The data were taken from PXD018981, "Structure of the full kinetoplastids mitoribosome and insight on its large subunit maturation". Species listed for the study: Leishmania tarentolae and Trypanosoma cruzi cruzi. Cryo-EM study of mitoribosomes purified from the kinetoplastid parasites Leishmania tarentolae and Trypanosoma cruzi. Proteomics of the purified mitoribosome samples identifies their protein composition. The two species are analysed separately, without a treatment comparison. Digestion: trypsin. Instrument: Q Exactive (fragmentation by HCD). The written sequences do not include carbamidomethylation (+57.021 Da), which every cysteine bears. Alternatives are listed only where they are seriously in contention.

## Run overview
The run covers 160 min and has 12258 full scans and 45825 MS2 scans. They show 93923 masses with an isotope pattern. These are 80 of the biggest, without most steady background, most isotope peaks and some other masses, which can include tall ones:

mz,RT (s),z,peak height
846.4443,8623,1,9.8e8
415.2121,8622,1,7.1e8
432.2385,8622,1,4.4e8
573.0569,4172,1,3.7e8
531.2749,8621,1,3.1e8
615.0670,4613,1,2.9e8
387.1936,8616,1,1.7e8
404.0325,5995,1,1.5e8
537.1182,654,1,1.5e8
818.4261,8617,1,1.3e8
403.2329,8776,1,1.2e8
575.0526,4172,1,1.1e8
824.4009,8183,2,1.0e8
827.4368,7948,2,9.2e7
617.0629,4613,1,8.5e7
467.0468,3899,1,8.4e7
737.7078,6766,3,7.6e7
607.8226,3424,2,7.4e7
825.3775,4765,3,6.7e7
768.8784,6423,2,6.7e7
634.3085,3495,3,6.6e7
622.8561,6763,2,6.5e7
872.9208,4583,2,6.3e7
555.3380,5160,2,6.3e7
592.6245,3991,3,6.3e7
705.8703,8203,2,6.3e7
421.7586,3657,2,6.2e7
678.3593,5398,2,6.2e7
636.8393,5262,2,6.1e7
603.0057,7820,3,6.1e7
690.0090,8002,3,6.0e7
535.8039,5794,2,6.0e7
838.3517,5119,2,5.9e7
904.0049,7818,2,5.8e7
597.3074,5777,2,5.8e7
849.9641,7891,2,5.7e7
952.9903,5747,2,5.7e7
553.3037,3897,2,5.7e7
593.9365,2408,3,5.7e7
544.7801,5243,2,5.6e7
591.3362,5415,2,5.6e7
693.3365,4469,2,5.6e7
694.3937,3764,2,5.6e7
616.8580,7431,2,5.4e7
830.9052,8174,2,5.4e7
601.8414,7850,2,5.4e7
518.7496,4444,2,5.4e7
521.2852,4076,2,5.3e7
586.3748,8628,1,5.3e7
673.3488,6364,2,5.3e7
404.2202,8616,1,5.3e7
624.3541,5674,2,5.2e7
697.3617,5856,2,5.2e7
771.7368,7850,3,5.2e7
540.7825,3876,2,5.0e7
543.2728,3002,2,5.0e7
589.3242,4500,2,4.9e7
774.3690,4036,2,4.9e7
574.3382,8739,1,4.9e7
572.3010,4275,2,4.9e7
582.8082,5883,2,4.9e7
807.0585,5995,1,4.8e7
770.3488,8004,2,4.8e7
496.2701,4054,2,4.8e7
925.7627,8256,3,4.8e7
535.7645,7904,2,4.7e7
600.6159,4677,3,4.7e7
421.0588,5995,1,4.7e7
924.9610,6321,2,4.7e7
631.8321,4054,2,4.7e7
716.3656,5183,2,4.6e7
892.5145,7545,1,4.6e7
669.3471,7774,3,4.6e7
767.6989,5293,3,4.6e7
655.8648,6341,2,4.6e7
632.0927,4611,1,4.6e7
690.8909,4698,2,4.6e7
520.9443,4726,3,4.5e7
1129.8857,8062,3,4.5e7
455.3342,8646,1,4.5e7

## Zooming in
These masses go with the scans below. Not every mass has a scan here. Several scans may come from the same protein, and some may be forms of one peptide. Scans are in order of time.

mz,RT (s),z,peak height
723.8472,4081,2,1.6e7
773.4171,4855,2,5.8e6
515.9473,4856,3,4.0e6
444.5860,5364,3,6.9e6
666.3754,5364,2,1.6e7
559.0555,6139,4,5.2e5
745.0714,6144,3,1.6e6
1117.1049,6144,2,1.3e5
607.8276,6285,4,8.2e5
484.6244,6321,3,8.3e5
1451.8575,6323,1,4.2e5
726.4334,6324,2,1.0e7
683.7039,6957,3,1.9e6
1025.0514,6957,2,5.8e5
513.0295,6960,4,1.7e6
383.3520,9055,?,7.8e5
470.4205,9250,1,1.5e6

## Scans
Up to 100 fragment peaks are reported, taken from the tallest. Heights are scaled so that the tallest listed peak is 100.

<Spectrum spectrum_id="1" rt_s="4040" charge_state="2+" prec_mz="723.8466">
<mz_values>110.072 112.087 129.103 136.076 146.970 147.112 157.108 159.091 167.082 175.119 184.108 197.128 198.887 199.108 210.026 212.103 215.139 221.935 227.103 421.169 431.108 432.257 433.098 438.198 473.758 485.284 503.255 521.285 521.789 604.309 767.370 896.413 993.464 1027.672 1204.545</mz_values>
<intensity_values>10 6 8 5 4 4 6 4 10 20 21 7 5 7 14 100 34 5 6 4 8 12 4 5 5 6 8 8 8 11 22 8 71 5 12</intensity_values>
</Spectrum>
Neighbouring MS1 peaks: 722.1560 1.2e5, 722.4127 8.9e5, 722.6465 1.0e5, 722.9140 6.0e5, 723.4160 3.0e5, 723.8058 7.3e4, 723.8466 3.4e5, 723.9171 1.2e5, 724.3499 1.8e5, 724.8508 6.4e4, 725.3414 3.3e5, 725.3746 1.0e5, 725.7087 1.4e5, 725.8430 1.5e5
What it could be:
1. EIPNPEYTAQER (prob. 99%)
Explained peaks: int PN at 212.103, y8 at 993.464, a2 at 215.139, y6 at 767.370, int PN-CO at 184.108, y1 at 175.119, y5 at 604.309, y4 at 503.255, y7 at 896.413, int PE-CO at 199.108, y1-H2O at 157.108, int PE at 227.103, Imm-R-NH3 at 112.087, int PNPE at 438.198, Imm-Y at 136.076

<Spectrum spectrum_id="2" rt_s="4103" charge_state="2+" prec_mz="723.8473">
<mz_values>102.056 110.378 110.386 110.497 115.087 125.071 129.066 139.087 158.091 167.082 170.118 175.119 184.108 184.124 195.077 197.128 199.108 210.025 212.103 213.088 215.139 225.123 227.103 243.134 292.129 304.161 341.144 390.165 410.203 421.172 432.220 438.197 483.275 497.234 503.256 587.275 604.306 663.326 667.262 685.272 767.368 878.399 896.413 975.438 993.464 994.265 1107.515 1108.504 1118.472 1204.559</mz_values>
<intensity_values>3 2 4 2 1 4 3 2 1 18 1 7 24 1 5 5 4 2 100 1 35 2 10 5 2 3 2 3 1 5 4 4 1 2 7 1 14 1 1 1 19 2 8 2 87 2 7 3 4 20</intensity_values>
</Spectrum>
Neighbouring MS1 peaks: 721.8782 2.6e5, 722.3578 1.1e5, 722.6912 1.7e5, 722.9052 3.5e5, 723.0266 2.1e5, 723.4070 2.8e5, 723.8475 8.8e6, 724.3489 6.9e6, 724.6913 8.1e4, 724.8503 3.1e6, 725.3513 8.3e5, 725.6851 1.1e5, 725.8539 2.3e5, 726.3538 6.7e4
Same precursor as scan 1. The peaks in common include that scan's y1, y4, y5, y6, y7 and y8.
What it could be:
1. EIPNPEYTAQER (prob. 99%)
Explained peaks: int PN at 212.103, y8 at 993.464, a2 at 215.139, int PN-CO at 184.108, y10 at 1204.559, y6 at 767.368, y5 at 604.306, int PE at 227.103, y7 at 896.413, y1 at 175.119, y4 at 503.256, y9 at 1107.515, b2 at 243.134, int PE-CO at 199.108, int PNPE at 438.197, y3 at 432.220, int PEY at 390.165, a1 at 102.056, y2 at 304.161, y7-H2O at 878.399, b2-H2O at 225.123, int NPE at 341.144, y8^2+ at 497.234, y1-NH3 at 158.091, y5-NH3 at 587.275

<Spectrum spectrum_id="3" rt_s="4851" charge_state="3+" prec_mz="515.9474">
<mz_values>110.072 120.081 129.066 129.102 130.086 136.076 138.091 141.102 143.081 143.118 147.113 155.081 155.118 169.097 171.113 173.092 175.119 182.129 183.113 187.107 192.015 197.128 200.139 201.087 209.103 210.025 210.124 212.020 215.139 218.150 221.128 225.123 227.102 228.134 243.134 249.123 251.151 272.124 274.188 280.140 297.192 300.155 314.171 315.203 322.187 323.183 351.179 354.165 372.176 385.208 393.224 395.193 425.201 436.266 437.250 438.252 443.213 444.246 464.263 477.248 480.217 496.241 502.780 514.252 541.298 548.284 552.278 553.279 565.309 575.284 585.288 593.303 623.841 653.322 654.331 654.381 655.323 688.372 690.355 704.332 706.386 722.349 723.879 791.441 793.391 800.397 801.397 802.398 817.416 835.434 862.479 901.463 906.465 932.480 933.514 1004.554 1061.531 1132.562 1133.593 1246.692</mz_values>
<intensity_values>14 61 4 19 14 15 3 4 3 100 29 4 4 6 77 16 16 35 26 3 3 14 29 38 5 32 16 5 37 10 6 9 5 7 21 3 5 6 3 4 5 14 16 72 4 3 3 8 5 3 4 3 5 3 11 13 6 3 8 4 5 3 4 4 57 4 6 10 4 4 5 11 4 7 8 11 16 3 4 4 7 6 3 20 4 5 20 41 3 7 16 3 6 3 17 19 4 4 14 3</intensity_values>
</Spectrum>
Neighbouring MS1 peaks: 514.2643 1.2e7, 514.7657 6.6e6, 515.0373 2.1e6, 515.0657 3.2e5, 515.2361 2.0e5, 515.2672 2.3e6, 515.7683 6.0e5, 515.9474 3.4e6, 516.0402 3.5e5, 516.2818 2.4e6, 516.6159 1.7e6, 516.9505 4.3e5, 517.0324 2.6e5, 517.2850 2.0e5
What it could be:
1. VAELEAAAHLPEPAK (prob. 99%)
Explained peaks: a2 at 143.118, b2 at 171.113, y3 at 315.203, y5 at 541.298, y2-H2O at 200.139, y1 at 147.113, y7 at 791.441, y1-H2O at 129.102, y10 at 1004.554, y9 at 933.514, int AEL at 314.171, y8 at 862.479, y1-NH3 at 130.086, y11 at 1133.593, b3 at 300.155, Imm-H at 110.072, y6 at 654.381, y2 at 218.150, int ELE-H2O at 354.165, int AELE at 443.213, int EAA at 272.124, int ELE at 372.176, y3-H2O at 297.192, int AAH at 280.140, y10^2+ at 502.780, int AAHL at 393.224, y12^2+ at 623.841, int AHL at 322.187, int HLPE at 477.248, int LEAA at 385.208, y4 at 444.246, int PEPA at 395.193, y14^2+ at 723.879, int AAAH at 351.179

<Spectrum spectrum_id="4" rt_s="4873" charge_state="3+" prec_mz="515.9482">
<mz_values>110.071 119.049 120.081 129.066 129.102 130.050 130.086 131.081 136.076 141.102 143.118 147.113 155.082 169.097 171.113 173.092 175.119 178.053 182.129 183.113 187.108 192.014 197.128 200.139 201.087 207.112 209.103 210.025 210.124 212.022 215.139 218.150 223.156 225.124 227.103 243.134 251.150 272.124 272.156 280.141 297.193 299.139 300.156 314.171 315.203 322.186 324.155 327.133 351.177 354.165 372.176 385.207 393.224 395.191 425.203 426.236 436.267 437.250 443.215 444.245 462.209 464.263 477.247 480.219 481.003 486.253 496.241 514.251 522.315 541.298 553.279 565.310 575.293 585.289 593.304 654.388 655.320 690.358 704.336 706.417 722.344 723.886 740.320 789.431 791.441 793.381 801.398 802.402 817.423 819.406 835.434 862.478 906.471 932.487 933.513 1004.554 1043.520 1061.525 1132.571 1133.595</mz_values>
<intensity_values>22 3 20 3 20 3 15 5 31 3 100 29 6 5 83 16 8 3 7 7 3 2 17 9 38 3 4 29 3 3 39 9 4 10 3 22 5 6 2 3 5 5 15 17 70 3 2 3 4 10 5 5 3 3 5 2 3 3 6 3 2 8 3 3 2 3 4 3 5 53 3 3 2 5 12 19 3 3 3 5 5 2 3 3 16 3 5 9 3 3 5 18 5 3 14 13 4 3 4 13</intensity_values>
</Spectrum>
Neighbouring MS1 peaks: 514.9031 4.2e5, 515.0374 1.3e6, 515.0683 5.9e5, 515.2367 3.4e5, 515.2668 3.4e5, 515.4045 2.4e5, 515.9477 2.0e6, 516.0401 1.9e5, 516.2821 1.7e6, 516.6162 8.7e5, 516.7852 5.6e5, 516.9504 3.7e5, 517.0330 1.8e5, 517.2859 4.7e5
Same precursor as scan 3 and at about the same time. Recurring here: that scan's y5, y6, y7, y8, y9, y10, y11 and y14^2+.
What it could be:
1. VAELEAAAHLPEPAK (prob. 99%)
Explained peaks: a2 at 143.118, b2 at 171.113, y3 at 315.203, y5 at 541.298, int EL-CO at 215.139, int AE at 201.087, y1 at 147.113, int EL at 243.134, Imm-H at 110.071, y1-H2O at 129.102, y6 at 654.388, y8 at 862.478, int AEL at 314.171, int AE-CO at 173.092, y7 at 791.441, y1-NH3 at 130.086, b3 at 300.156, y9 at 933.513, y10 at 1004.554, y11 at 1133.595, int EL-H2O at 225.124, int ELE-H2O at 354.165, y2 at 218.150, y2-H2O at 200.139, int AELE at 443.215, int EAA at 272.124, int HL at 251.150, y3-H2O at 297.193, int ELE at 372.176, int PA at 169.097, int LEAA at 385.207, int AAAH at 351.177, int AH at 209.103, int HL-CO at 223.156, int PA-CO at 141.102, int PE at 227.103, int AAHL at 393.224, int PEPA at 395.191, int AAH at 280.141, y4 at 444.245, int AHL at 322.186, int HLPE at 477.247, int PEP at 324.155, y4-H2O at 426.236, y14^2+ at 723.886

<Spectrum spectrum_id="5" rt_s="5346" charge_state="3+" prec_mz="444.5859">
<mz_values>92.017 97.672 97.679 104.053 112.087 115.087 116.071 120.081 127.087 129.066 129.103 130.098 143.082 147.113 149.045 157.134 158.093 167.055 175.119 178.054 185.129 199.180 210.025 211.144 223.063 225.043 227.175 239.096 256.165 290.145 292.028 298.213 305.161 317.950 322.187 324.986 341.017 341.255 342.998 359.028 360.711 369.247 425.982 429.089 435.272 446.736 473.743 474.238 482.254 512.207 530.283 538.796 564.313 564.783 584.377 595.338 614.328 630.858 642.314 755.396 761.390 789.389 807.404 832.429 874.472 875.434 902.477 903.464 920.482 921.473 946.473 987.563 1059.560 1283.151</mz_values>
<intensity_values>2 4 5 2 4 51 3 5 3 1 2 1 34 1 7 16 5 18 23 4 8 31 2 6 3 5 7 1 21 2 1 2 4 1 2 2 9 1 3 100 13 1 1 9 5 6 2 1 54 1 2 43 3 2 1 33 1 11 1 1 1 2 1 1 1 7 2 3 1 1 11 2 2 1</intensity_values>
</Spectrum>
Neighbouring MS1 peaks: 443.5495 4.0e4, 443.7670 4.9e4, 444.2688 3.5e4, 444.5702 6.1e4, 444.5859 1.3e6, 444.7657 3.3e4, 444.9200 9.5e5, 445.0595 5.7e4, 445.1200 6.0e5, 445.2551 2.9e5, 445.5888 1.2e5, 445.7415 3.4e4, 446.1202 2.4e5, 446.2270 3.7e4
What it could be:
1. AALIAGDRELFR (prob. 99%)
Explained peaks: y8^2+ at 482.254, a2 at 115.087, y9^2+ at 538.796, b2 at 143.082, y10^2+ at 595.338, int LI-CO at 199.180, y1 at 175.119, b3 at 256.165, int AL-CO at 157.134, y5^2+ at 360.711, y11^2+ at 630.858, y8-NH3 at 946.473, int AL at 185.129, y7-NH3 at 875.434, int LI at 227.175, y7^2+ at 446.736, y3 at 435.272, y1-NH3 at 158.093, Imm-F at 120.081, Imm-R-NH3 at 112.087, y2-NH3 at 305.161, y4 at 564.313, y2 at 322.187, int ALI at 298.213, y9-NH3^2+ at 530.283, y8-NH3^2+ at 473.743, y9-NH3 at 1059.560, a4 at 341.255, b4 at 369.247, int AG at 129.066

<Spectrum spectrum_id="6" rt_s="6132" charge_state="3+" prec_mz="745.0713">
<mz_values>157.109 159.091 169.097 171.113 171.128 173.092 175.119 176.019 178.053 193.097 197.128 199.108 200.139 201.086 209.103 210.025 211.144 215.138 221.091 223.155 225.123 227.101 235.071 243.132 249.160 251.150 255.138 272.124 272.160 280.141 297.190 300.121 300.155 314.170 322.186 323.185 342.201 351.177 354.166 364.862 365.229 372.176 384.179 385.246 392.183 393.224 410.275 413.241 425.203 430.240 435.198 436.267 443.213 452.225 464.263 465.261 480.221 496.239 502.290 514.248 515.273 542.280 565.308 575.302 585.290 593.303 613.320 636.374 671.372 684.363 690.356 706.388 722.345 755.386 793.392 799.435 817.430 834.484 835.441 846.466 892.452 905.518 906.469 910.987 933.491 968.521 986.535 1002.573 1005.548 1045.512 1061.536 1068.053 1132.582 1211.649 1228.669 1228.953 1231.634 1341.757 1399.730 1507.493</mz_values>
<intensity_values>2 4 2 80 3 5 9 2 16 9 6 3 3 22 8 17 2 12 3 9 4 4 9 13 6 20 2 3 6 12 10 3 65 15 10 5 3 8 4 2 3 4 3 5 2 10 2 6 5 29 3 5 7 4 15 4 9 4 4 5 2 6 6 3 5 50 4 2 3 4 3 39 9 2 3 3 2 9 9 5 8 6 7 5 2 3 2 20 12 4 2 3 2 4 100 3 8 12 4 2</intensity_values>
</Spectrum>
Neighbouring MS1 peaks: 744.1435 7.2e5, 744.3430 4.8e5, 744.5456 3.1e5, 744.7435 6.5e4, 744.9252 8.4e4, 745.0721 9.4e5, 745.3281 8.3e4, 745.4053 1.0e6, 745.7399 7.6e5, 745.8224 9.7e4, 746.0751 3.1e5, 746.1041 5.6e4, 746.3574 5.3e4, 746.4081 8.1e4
Relative to scan 4, this peptide measures about 687.37 Da heavier. The peaks in common include scan 4's b2 and b3. Shifted by that mass: that scan's y1 to 834.484 (y7 here), y2 to 905.518 (y8 here), y3 to 1002.573 (y9 here), y5 to 1228.669 (y11 here), y6 to 1341.757 (y12 here).
What it could be:
1. VAELEAAAHLPEPAKLYPGTR (prob. 99%)
Explained peaks: y11 at 1228.669, b2 at 171.113, b3 at 300.155, y5 at 593.303, y6 at 706.388, y4 at 430.240, int AE at 201.086, y9 at 1002.573, int HL at 251.150, int AEL at 314.170, int EL at 243.132, y12 at 1341.757, int EL-CO at 215.138, int AAH at 280.141, int AHL at 322.186, int PAK at 297.190, int AAHL at 393.224, y1 at 175.119, int HL-CO at 223.155, y7 at 834.484, b12 at 1231.634, int AAAH at 351.177, b9 at 892.452, int AH at 209.103, int AELE at 443.213, y8 at 905.518, a3 at 272.160, b4 at 413.241, b5 at 542.280, y16^2+ at 846.466, y17^2+ at 910.987, a4 at 385.246, int AE-CO at 173.092, int ELE at 372.176, int ELE-H2O at 354.166, b14 at 1399.730, y11-NH3 at 1211.649, b7 at 684.363, b6 at 613.320, int PE at 227.101, int EL-H2O at 225.123, int EAA at 272.124, int AK at 200.139, int PE-CO at 199.108, b8 at 755.386, int LP at 211.144, int PEPAKL at 636.374, int PAKL at 410.275, y1-H2O at 157.109, int PA at 169.097

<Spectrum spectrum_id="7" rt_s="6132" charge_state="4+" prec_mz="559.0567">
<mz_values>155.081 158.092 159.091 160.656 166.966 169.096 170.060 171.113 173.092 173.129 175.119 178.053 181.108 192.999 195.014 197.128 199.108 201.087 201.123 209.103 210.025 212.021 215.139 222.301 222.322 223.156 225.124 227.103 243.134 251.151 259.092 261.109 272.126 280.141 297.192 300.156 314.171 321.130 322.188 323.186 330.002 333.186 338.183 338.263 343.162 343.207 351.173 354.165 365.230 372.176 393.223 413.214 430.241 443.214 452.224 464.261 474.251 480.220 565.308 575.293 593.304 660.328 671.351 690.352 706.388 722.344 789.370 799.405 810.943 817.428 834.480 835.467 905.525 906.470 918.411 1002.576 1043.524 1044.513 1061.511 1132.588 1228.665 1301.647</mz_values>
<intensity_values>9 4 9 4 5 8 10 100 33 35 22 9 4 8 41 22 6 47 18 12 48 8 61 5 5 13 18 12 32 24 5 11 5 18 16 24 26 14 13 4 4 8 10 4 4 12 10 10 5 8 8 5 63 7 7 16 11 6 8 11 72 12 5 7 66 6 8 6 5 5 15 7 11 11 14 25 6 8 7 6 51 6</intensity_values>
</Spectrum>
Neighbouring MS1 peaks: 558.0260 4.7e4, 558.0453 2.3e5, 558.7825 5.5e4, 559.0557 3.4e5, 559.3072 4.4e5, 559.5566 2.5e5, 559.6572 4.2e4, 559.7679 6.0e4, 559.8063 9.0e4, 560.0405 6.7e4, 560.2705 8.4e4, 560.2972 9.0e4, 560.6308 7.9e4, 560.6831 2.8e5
The same neutral mass as scan 6, at another charge and at about the same time. Shared peaks include scan 6's y1, y4, y5, y6, y7, y8, y9 and y11.
What it could be:
1. VAELEAAAHLPEPAKLYPGTR (prob. 99%)
Explained peaks: b2 at 171.113, y5 at 593.304, y6 at 706.388, y4 at 430.241, y11 at 1228.665, int AEL at 314.171, y9 at 1002.576, b3 at 300.156, y1 at 175.119, int AAH at 280.141, int PAK at 297.192, y7 at 834.480, int AHL at 322.188, y8 at 905.525, y5-H2O at 575.293, int ELE-H2O at 354.165, y3 at 333.186, int AAHL at 393.223, int ELE at 372.176, int AELE at 443.214, y15^2+ at 810.943, y4-NH3 at 413.214, int EAA at 272.126, y1-NH3 at 158.092, int EAAA at 343.162

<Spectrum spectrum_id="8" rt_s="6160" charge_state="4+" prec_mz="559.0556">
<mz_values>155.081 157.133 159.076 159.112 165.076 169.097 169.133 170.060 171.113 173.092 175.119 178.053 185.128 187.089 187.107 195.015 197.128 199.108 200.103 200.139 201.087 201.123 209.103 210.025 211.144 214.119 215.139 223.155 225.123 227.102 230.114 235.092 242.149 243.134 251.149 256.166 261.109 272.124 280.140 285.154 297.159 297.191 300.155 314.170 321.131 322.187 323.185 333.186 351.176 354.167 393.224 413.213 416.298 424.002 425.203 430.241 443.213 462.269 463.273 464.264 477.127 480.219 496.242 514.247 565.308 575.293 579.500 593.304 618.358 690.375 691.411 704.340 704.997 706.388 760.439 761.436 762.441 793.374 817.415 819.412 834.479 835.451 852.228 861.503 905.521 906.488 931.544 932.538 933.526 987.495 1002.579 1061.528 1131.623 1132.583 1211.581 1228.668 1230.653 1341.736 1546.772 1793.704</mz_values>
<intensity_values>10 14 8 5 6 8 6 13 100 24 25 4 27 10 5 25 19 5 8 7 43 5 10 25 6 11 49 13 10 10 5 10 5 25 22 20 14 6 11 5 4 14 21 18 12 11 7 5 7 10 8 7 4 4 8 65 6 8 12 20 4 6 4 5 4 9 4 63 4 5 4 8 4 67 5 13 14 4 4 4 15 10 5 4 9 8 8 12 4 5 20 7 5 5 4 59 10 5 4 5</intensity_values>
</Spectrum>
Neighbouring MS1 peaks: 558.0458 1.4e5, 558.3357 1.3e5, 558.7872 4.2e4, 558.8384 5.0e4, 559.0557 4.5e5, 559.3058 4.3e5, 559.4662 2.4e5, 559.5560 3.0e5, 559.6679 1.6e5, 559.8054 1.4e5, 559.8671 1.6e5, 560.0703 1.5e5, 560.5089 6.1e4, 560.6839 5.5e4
The same neutral mass as scan 6, at another charge and at about the same time. The peaks in common include that scan's y1, y4, y5, y6, y7, y8, y9 and y11.
What it could be:
1. VAELEAAAHLPEPAKLYPGTR (prob. 99%)
Explained peaks: b2 at 171.113, y6 at 706.388, y4 at 430.241, y5 at 593.304, y11 at 1228.668, y1 at 175.119, b3 at 300.155, y9 at 1002.579, int AEL at 314.170, y7 at 834.479, int PAK at 297.191, int AAH at 280.140, int AHL at 322.187, int AAA at 214.119, y8 at 905.521, y5-H2O at 575.293, int AAHL at 393.224, int AAAH at 351.176, y4-NH3 at 413.213, int EAA at 272.124, int AELE at 443.213, y10 at 1131.623, y3 at 333.186, y5^2+ at 297.159

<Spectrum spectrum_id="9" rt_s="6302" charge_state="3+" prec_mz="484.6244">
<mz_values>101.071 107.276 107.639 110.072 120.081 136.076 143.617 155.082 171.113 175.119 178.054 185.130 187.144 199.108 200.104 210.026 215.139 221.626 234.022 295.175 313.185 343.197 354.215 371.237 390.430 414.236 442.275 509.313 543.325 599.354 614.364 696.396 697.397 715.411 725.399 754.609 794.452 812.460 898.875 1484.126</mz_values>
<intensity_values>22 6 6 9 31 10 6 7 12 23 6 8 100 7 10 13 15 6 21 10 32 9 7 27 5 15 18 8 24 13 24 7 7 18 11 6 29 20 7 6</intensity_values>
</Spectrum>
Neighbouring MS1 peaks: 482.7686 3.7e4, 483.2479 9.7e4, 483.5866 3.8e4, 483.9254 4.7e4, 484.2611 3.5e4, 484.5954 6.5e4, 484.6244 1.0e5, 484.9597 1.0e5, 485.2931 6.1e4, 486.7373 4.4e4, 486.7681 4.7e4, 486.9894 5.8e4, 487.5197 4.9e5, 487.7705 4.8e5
What it could be:
1. TIQALLPTATAPVR (prob. 99%)
Explained peaks: a2 at 187.144, int IQA at 313.185, y8-H2O at 794.452, y3 at 371.237, y5 at 543.325, y6 at 614.364, y1 at 175.119, Imm-Q at 101.071, y8 at 812.460, y4 at 442.275, y7 at 715.411, b2 at 215.139, b4 at 414.236, int PT-CO at 171.113, int QA at 200.104, b3 at 343.197, b5-H2O at 509.313, int AL at 185.130, y7-H2O at 697.397, y3-NH3 at 354.215, int PT at 199.108

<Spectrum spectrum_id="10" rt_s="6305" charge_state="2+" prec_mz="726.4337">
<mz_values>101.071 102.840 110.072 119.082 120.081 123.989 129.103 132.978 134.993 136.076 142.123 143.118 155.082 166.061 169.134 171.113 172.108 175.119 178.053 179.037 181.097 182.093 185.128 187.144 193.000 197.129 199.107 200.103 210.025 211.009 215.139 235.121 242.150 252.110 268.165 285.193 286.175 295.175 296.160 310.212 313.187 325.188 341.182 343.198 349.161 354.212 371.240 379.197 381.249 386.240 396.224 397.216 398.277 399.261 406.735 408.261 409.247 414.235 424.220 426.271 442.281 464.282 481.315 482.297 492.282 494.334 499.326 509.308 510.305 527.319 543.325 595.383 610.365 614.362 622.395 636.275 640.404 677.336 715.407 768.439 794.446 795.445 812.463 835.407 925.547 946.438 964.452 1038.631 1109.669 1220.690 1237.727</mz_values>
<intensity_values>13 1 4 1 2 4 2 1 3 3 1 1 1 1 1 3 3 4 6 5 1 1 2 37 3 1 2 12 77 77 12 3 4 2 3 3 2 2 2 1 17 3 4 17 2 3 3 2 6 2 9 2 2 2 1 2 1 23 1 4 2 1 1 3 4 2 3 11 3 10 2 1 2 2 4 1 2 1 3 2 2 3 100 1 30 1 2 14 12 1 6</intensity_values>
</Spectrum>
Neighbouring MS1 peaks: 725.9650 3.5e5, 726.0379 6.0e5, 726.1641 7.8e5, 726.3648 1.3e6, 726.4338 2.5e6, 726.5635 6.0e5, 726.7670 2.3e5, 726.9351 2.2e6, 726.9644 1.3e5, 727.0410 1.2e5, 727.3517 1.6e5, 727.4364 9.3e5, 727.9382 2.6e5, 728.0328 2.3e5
Same neutral mass as scan 9, in a different charge state and at about the same time. Shared peaks include that scan's b4, y1, y3, y4, y5, y6, y7 and y8.
What it could be:
1. TIQALLPTATAPVR (prob. 99%)
Explained peaks: y8 at 812.463, a2 at 187.144, y9 at 925.547, b4 at 414.235, b3 at 343.198, int IQA at 313.187, y10 at 1038.631, Imm-Q at 101.071, y11 at 1109.669, int QA at 200.103, b2 at 215.139, b5-H2O at 509.308, b5 at 527.319, b4-H2O at 396.224, y12 at 1237.727, int IQAL at 426.271, int IQ at 242.150, int ATAP at 341.182, y1 at 175.119, b6-H2O at 622.395, int QA-CO at 172.108, a5 at 499.326, b3-H2O at 325.188, y3 at 371.240, y7 at 715.407, int PT-CO at 171.113, y3-NH3 at 354.212, int APV at 268.165, y5 at 543.325, int PT at 199.107, y4 at 442.281, y6 at 614.362, y8-H2O at 794.446, int AL at 185.128, y12-H2O^2+ at 610.365, b6 at 640.404, a4 at 386.240, b2-H2O at 197.129, y12-NH3 at 1220.690, int PT-H2O at 181.097, y8^2+ at 406.735

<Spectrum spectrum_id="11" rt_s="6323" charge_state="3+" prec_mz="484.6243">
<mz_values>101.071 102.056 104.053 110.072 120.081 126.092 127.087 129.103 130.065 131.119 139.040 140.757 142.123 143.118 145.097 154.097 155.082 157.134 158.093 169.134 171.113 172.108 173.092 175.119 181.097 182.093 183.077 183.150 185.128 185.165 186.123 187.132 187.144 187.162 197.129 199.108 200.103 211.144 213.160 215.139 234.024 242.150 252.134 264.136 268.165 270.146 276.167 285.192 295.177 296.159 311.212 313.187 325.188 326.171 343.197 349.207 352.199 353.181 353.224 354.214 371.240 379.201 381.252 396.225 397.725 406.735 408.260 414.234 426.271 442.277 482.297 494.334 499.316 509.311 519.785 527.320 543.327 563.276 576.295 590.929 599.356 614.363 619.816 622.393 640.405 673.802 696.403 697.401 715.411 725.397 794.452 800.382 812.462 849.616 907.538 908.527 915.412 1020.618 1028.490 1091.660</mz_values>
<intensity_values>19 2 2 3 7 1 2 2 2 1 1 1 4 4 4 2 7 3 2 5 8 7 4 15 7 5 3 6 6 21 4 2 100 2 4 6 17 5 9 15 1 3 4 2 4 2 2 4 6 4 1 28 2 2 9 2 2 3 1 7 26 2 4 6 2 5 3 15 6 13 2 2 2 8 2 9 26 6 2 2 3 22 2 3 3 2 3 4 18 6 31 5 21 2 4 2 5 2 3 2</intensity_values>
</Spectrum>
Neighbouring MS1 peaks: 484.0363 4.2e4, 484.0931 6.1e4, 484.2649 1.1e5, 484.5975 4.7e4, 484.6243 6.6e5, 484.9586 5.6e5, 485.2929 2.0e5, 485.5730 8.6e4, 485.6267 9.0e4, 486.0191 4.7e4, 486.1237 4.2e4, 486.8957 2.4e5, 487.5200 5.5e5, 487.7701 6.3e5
The same precursor as scan 9 and at about the same time. Recurring here: scan 9's b4, y1, y3, y4, y5, y6, y7 and y8.
What it could be:
1. TIQALLPTATAPVR (prob. 99%)
Explained peaks: a2 at 187.144, y8-H2O at 794.452, int IQA at 313.187, y5 at 543.327, y3 at 371.240, y6 at 614.363, y8 at 812.462, Imm-Q at 101.071, y7 at 715.411, int QA at 200.103, y1 at 175.119, b4 at 414.234, b2 at 215.139, y4 at 442.277, b5 at 527.320, b3 at 343.197, b5-H2O at 509.311, int PT-CO at 171.113, y3-NH3 at 354.214, int PT-H2O at 181.097, int TA-H2O at 155.082, int QA-CO at 172.108, int PT at 199.108, b4-H2O at 396.225, int AL at 185.128, int LP-CO at 183.150, int IQAL at 426.271, int LP at 211.144, y8^2+ at 406.735, y9-H2O at 907.538, int TA-CO at 145.097, y7-H2O at 697.401, int APV at 268.165, int PTA-H2O at 252.134, b2-H2O at 197.129, int TA at 173.092, y3^2+ at 186.123, int IQ at 242.150, int AL-CO at 157.134, b6 at 640.405, b6-H2O at 622.393, b3-NH3 at 326.171, int PTA at 270.146, y10-H2O at 1020.618, y1-NH3 at 158.093, y11-H2O at 1091.660, y9-NH3 at 908.527, b3-H2O at 325.188, y7-H2O^2+ at 349.207

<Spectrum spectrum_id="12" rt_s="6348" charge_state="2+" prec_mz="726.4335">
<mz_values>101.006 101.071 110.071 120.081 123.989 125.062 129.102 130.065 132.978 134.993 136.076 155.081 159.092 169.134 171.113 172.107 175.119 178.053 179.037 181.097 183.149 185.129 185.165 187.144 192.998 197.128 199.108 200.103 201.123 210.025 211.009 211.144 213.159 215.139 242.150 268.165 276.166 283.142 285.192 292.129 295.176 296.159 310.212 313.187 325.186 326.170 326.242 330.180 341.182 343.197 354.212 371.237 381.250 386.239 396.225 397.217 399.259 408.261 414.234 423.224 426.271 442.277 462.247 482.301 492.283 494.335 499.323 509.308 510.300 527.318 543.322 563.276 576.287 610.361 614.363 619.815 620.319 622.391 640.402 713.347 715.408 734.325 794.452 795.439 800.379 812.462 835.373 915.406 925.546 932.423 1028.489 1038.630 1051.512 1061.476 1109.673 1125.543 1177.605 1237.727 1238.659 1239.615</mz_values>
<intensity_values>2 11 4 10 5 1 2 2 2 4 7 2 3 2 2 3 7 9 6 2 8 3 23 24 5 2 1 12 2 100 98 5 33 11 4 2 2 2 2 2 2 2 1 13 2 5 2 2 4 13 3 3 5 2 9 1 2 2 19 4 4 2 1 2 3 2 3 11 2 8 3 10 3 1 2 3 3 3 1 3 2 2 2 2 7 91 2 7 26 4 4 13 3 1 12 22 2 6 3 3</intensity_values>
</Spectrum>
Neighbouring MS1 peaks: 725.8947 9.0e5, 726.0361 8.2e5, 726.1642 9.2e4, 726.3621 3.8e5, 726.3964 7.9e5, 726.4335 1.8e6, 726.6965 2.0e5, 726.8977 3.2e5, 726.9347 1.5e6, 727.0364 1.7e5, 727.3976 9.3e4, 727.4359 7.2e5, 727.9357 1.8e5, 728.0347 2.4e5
The same precursor as scan 10. Shared peaks include scan 10's y5, y6, y7, y8, y9, y10, y11 and y12.
What it could be:
1. TIQALLPTATAPVR (prob. 99%)
Explained peaks: y8 at 812.462, y9 at 925.546, a2 at 187.144, b4 at 414.234, int IQA at 313.187, y10 at 1038.630, b3 at 343.197, y11 at 1109.673, Imm-Q at 101.071, b5-H2O at 509.308, b2 at 215.139, b4-H2O at 396.225, b5 at 527.318, y1 at 175.119, y12 at 1237.727, b3-NH3 at 326.170, int ATAP at 341.182, int IQAL at 426.271, y3 at 371.237, b6-H2O at 622.391, y5 at 543.322, a5 at 499.323, y3-NH3 at 354.212, b2-H2O at 197.128, int APV at 268.165, y8-NH3 at 795.439, y4 at 442.277, b3-H2O at 325.186, y6 at 614.363, y7 at 715.408, y8-H2O at 794.452, a4 at 386.239, y12-H2O^2+ at 610.361, b6 at 640.402

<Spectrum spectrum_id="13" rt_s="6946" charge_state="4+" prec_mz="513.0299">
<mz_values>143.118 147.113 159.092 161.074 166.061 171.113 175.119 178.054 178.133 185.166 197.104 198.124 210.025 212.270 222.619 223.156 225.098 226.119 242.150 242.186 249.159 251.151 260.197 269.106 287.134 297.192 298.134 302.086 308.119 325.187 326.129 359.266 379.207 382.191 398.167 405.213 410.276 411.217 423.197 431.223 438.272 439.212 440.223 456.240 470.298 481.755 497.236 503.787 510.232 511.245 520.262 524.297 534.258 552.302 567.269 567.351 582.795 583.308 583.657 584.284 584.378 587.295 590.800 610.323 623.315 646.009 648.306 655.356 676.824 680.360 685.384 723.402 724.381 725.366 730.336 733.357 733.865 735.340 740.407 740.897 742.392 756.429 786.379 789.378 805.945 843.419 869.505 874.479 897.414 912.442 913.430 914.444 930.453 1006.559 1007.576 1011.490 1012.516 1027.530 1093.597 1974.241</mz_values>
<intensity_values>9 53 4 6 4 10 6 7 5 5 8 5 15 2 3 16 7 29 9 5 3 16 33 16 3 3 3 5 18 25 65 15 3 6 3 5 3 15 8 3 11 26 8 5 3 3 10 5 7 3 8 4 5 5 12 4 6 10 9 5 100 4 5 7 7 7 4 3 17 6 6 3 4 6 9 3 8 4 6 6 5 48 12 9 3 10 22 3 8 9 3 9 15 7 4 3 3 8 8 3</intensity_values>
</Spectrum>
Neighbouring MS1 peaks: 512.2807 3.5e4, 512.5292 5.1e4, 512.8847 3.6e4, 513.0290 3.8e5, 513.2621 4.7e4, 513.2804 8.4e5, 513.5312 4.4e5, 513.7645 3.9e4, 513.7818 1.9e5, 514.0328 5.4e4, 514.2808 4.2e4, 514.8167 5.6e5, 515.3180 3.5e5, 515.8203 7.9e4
What it could be:
1. LGMHIQYLSHLGDPQVLK (prob. 99%)
Explained peaks: y5 at 584.378, int GMH at 326.129, y1 at 147.113, y7 at 756.429, y2 at 260.197, b4 at 439.212, int PQV at 325.187, y8 at 869.505, y3 at 359.266, a4 at 411.217, int PQVL at 438.272, b7 at 843.419, b2 at 171.113, a2 at 143.118, y10 at 1093.597, int HLGD at 423.197, y17^3+ at 646.009, y9 at 1006.559, y13-NH3^2+ at 740.897, y12^2+ at 685.384, b6 at 680.360, y13-H2O^2+ at 740.407, int MHI at 382.191, int IQY at 405.213, b10^2+ at 590.800, y9^2+ at 503.787, y2-H2O at 242.186, b5 at 552.302, y5-NH3 at 567.351, y14^2+ at 805.945, y15^2+ at 874.479, b13^2+ at 733.357, int GDPQ at 398.167, y4-NH3 at 470.298, int HIQ at 379.207

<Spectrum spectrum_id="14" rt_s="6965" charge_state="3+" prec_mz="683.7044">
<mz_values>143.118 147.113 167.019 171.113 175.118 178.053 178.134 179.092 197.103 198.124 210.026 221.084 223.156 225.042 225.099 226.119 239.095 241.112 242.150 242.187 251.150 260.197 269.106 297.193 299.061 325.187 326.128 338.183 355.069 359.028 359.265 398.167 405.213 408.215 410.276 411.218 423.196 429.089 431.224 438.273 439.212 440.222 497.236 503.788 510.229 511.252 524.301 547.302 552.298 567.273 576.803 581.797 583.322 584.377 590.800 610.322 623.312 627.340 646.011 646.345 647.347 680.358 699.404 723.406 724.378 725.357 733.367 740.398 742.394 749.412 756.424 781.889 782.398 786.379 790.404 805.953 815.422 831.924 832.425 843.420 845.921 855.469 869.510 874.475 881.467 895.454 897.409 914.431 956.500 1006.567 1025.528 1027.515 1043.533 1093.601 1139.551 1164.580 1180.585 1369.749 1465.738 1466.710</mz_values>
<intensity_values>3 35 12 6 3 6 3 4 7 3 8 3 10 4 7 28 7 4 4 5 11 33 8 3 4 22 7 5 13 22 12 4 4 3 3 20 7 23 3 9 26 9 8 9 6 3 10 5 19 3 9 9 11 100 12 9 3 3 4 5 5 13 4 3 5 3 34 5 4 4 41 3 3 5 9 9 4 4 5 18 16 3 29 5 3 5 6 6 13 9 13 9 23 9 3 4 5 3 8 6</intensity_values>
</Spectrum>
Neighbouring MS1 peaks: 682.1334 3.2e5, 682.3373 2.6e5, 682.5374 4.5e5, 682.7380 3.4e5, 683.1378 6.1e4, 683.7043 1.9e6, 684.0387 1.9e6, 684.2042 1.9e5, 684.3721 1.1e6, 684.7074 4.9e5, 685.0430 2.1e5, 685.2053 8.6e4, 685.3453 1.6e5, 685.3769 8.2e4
The same neutral mass as scan 13, at another charge and at about the same time. Recurring here: that scan's y7, y8, y9, y9^2+, y10, y14^2+, y15^2+ and y17^3+.
What it could be:
1. LGMHIQYLSHLGDPQVLK (prob. 99%)
Explained peaks: y5 at 584.377, y7 at 756.424, y1 at 147.113, b13^2+ at 733.367, y2 at 260.197, y8 at 869.510, int PQ at 226.119, b4 at 439.212, b9 at 1043.533, int PQV at 325.187, a4 at 411.218, b5 at 552.298, b7 at 843.420, b15^2+ at 845.921, b9-H2O at 1025.528, b6 at 680.358, b8 at 956.500, y3 at 359.265, b10^2+ at 590.800, int HI at 251.150, y15^3+ at 583.322, a5 at 524.301, int HI-CO at 223.156, y10 at 1093.601, y14^2+ at 805.953, int PQVL at 438.273, y9^2+ at 503.788, b10-H2O^2+ at 581.797, y9 at 1006.567, b13 at 1465.738, int MH at 269.106, int SH-CO at 197.103, int GMH at 326.128, int HLGD at 423.196, int SH at 225.099, b2 at 171.113, b11^2+ at 647.347, b16^2+ at 895.454, y2-H2O at 242.187, y13-H2O^2+ at 740.398, b10 at 1180.585, y15^2+ at 874.475, int LSH at 338.183, y17^3+ 13C at 646.345, y10^2+ at 547.302, int GDPQ at 398.167, y6 at 699.404, y13^2+ at 749.412, int IQ at 242.150, a7 at 815.422, y17^3+ at 646.011, int MH-CO at 241.112, int IQY at 405.213, b14^2+ 13C at 782.398, y12 at 1369.749, int PQ-CO at 198.124, b14^2+ at 781.889, a2 at 143.118

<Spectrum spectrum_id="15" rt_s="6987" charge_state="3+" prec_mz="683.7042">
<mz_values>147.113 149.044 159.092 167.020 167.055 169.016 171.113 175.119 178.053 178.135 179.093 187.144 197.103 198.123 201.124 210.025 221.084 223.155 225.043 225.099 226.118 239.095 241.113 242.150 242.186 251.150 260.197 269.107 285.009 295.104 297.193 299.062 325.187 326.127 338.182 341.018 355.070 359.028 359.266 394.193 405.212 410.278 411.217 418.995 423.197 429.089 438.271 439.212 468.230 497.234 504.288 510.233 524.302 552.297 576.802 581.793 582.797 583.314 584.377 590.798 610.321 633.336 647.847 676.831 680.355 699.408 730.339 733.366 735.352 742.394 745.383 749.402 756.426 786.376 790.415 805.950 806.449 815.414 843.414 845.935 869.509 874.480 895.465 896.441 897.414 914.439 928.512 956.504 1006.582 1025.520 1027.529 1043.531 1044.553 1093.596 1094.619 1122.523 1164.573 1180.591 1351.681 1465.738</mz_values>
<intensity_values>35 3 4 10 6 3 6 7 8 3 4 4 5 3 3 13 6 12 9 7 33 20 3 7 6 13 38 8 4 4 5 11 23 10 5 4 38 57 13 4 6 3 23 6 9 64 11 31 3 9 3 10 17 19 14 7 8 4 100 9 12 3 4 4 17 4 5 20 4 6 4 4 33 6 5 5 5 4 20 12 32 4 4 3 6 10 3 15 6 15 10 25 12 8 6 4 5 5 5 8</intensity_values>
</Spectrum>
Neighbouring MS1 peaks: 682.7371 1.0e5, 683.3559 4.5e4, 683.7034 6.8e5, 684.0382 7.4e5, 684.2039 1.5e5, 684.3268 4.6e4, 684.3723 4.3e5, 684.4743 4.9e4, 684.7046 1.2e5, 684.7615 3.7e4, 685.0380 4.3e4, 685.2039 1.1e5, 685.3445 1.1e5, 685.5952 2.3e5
The same neutral mass as scan 13, in a different charge state. Recurring here: scan 13's y3, y5, y7, y8, y9, y10, y14^2+ and y15^2+.
What it could be:
1. LGMHIQYLSHLGDPQVLK (prob. 99%)
Explained peaks: y5 at 584.377, y2 at 260.197, y1 at 147.113, int PQ at 226.118, y7 at 756.426, y8 at 869.509, b4 at 439.212, b9 at 1043.531, a4 at 411.217, int PQV at 325.187, b13^2+ at 733.366, b7 at 843.414, b5 at 552.297, b6 at 680.355, a5 at 524.302, b9-H2O at 1025.520, b8 at 956.504, int HI at 251.150, y3 at 359.266, int HI-CO at 223.155, int PQVL at 438.271, int GMH at 326.127, int HLGD at 423.197, b10^2+ at 590.798, y10 at 1093.596, int MH at 269.107, b13 at 1465.738, b10-H2O^2+ at 581.793, int SH at 225.099, int IQ at 242.150, y9 at 1006.582, b2 at 171.113, y2-H2O at 242.186, int IQY at 405.212, int SH-CO at 197.103, int LSH at 338.182, y14^2+ 13C at 806.449, b10 at 1180.591, y14^2+ at 805.950, y6 at 699.408, y13^2+ at 749.402, b16^2+ at 895.465, y15^2+ at 874.480, int LS at 201.124, int MH-CO at 241.113, a8 at 928.512, int PQ-CO at 198.123

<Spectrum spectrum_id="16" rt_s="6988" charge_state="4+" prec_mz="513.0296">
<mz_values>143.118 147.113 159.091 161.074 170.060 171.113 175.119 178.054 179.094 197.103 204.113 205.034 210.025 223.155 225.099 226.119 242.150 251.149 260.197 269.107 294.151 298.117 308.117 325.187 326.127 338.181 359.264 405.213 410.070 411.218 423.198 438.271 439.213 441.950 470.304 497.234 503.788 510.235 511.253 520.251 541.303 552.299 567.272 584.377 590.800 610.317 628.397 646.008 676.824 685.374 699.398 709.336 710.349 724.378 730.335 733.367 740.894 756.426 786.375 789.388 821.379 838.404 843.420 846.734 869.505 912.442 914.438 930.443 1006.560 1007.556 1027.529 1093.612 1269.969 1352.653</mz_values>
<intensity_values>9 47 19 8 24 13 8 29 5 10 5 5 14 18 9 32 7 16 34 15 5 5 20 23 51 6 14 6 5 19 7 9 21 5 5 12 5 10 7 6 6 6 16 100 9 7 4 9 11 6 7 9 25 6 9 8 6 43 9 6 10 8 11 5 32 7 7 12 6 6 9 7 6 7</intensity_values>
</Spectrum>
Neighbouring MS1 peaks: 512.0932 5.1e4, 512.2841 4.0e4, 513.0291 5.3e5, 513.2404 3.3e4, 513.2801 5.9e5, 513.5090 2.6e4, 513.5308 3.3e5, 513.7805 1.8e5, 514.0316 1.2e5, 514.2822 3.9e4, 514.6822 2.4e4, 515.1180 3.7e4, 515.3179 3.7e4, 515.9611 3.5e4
Same precursor as scan 13. Shared peaks include that scan's y3, y5, y7, y8, y9, y9^2+, y12^2+ and y17^3+.
What it could be:
1. LGMHIQYLSHLGDPQVLK (prob. 99%)
Explained peaks: y5 at 584.377, int GMH at 326.127, y1 at 147.113, y7 at 756.426, y2 at 260.197, y8 at 869.505, int PQV at 325.187, b4 at 439.213, a4 at 411.218, y3 at 359.264, b2 at 171.113, b7 at 843.420, int PQVL at 438.271, b10^2+ at 590.800, a2 at 143.118, y17^3+ at 646.008, b13^2+ at 733.367, y6 at 699.398, int HLGD at 423.198, y9 13C at 1007.556, y9 at 1006.560, b5 at 552.299, int LSH at 338.181, int IQY at 405.213, y12^2+ at 685.374, y13-NH3^2+ at 740.894, y9^2+ at 503.788

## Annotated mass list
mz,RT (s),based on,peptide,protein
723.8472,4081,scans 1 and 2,EIPNPEYTAQER,Uncharacterized protein (A0A640KGG8)
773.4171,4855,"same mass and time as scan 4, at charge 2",VAELEAAAHLPEPAK,Uncharacterized protein (A0A640KGG8)
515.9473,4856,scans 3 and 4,VAELEAAAHLPEPAK,Uncharacterized protein (A0A640KGG8)
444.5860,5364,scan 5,AALIAGDRELFR,Uncharacterized protein (A0A640KGG8)
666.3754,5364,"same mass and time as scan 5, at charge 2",AALIAGDRELFR,Uncharacterized protein (A0A640KGG8)
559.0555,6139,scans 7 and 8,VAELEAAAHLPEPAKLYPGTR,Uncharacterized protein (A0A640KGG8)
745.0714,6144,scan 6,VAELEAAAHLPEPAKLYPGTR,Uncharacterized protein (A0A640KGG8)
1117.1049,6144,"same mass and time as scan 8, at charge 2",VAELEAAAHLPEPAKLYPGTR,Uncharacterized protein (A0A640KGG8)
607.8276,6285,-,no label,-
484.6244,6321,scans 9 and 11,TIQALLPTATAPVR,Uncharacterized protein (A0A640KGG8)
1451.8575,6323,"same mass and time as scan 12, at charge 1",TIQALLPTATAPVR,Uncharacterized protein (A0A640KGG8)
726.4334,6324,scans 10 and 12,TIQALLPTATAPVR,Uncharacterized protein (A0A640KGG8)
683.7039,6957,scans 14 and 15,LGMHIQYLSHLGDPQVLK,Uncharacterized protein (A0A640KGG8)
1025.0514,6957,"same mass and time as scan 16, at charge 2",LGMHIQYLSHLGDPQVLK,Uncharacterized protein (A0A640KGG8)
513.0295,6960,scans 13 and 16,LGMHIQYLSHLGDPQVLK,Uncharacterized protein (A0A640KGG8)
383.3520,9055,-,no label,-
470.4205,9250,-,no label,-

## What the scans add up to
- Scans 1, 2, 3, 4, 5, 6, 7, 8, 9, 10, 11, 12, 13, 14, 15 and 16: 6 peptides of Uncharacterized protein (LtaPh_2316300, A0A640KGG8). These scans cover residues 628-692 and 698-709 of its 778 residues.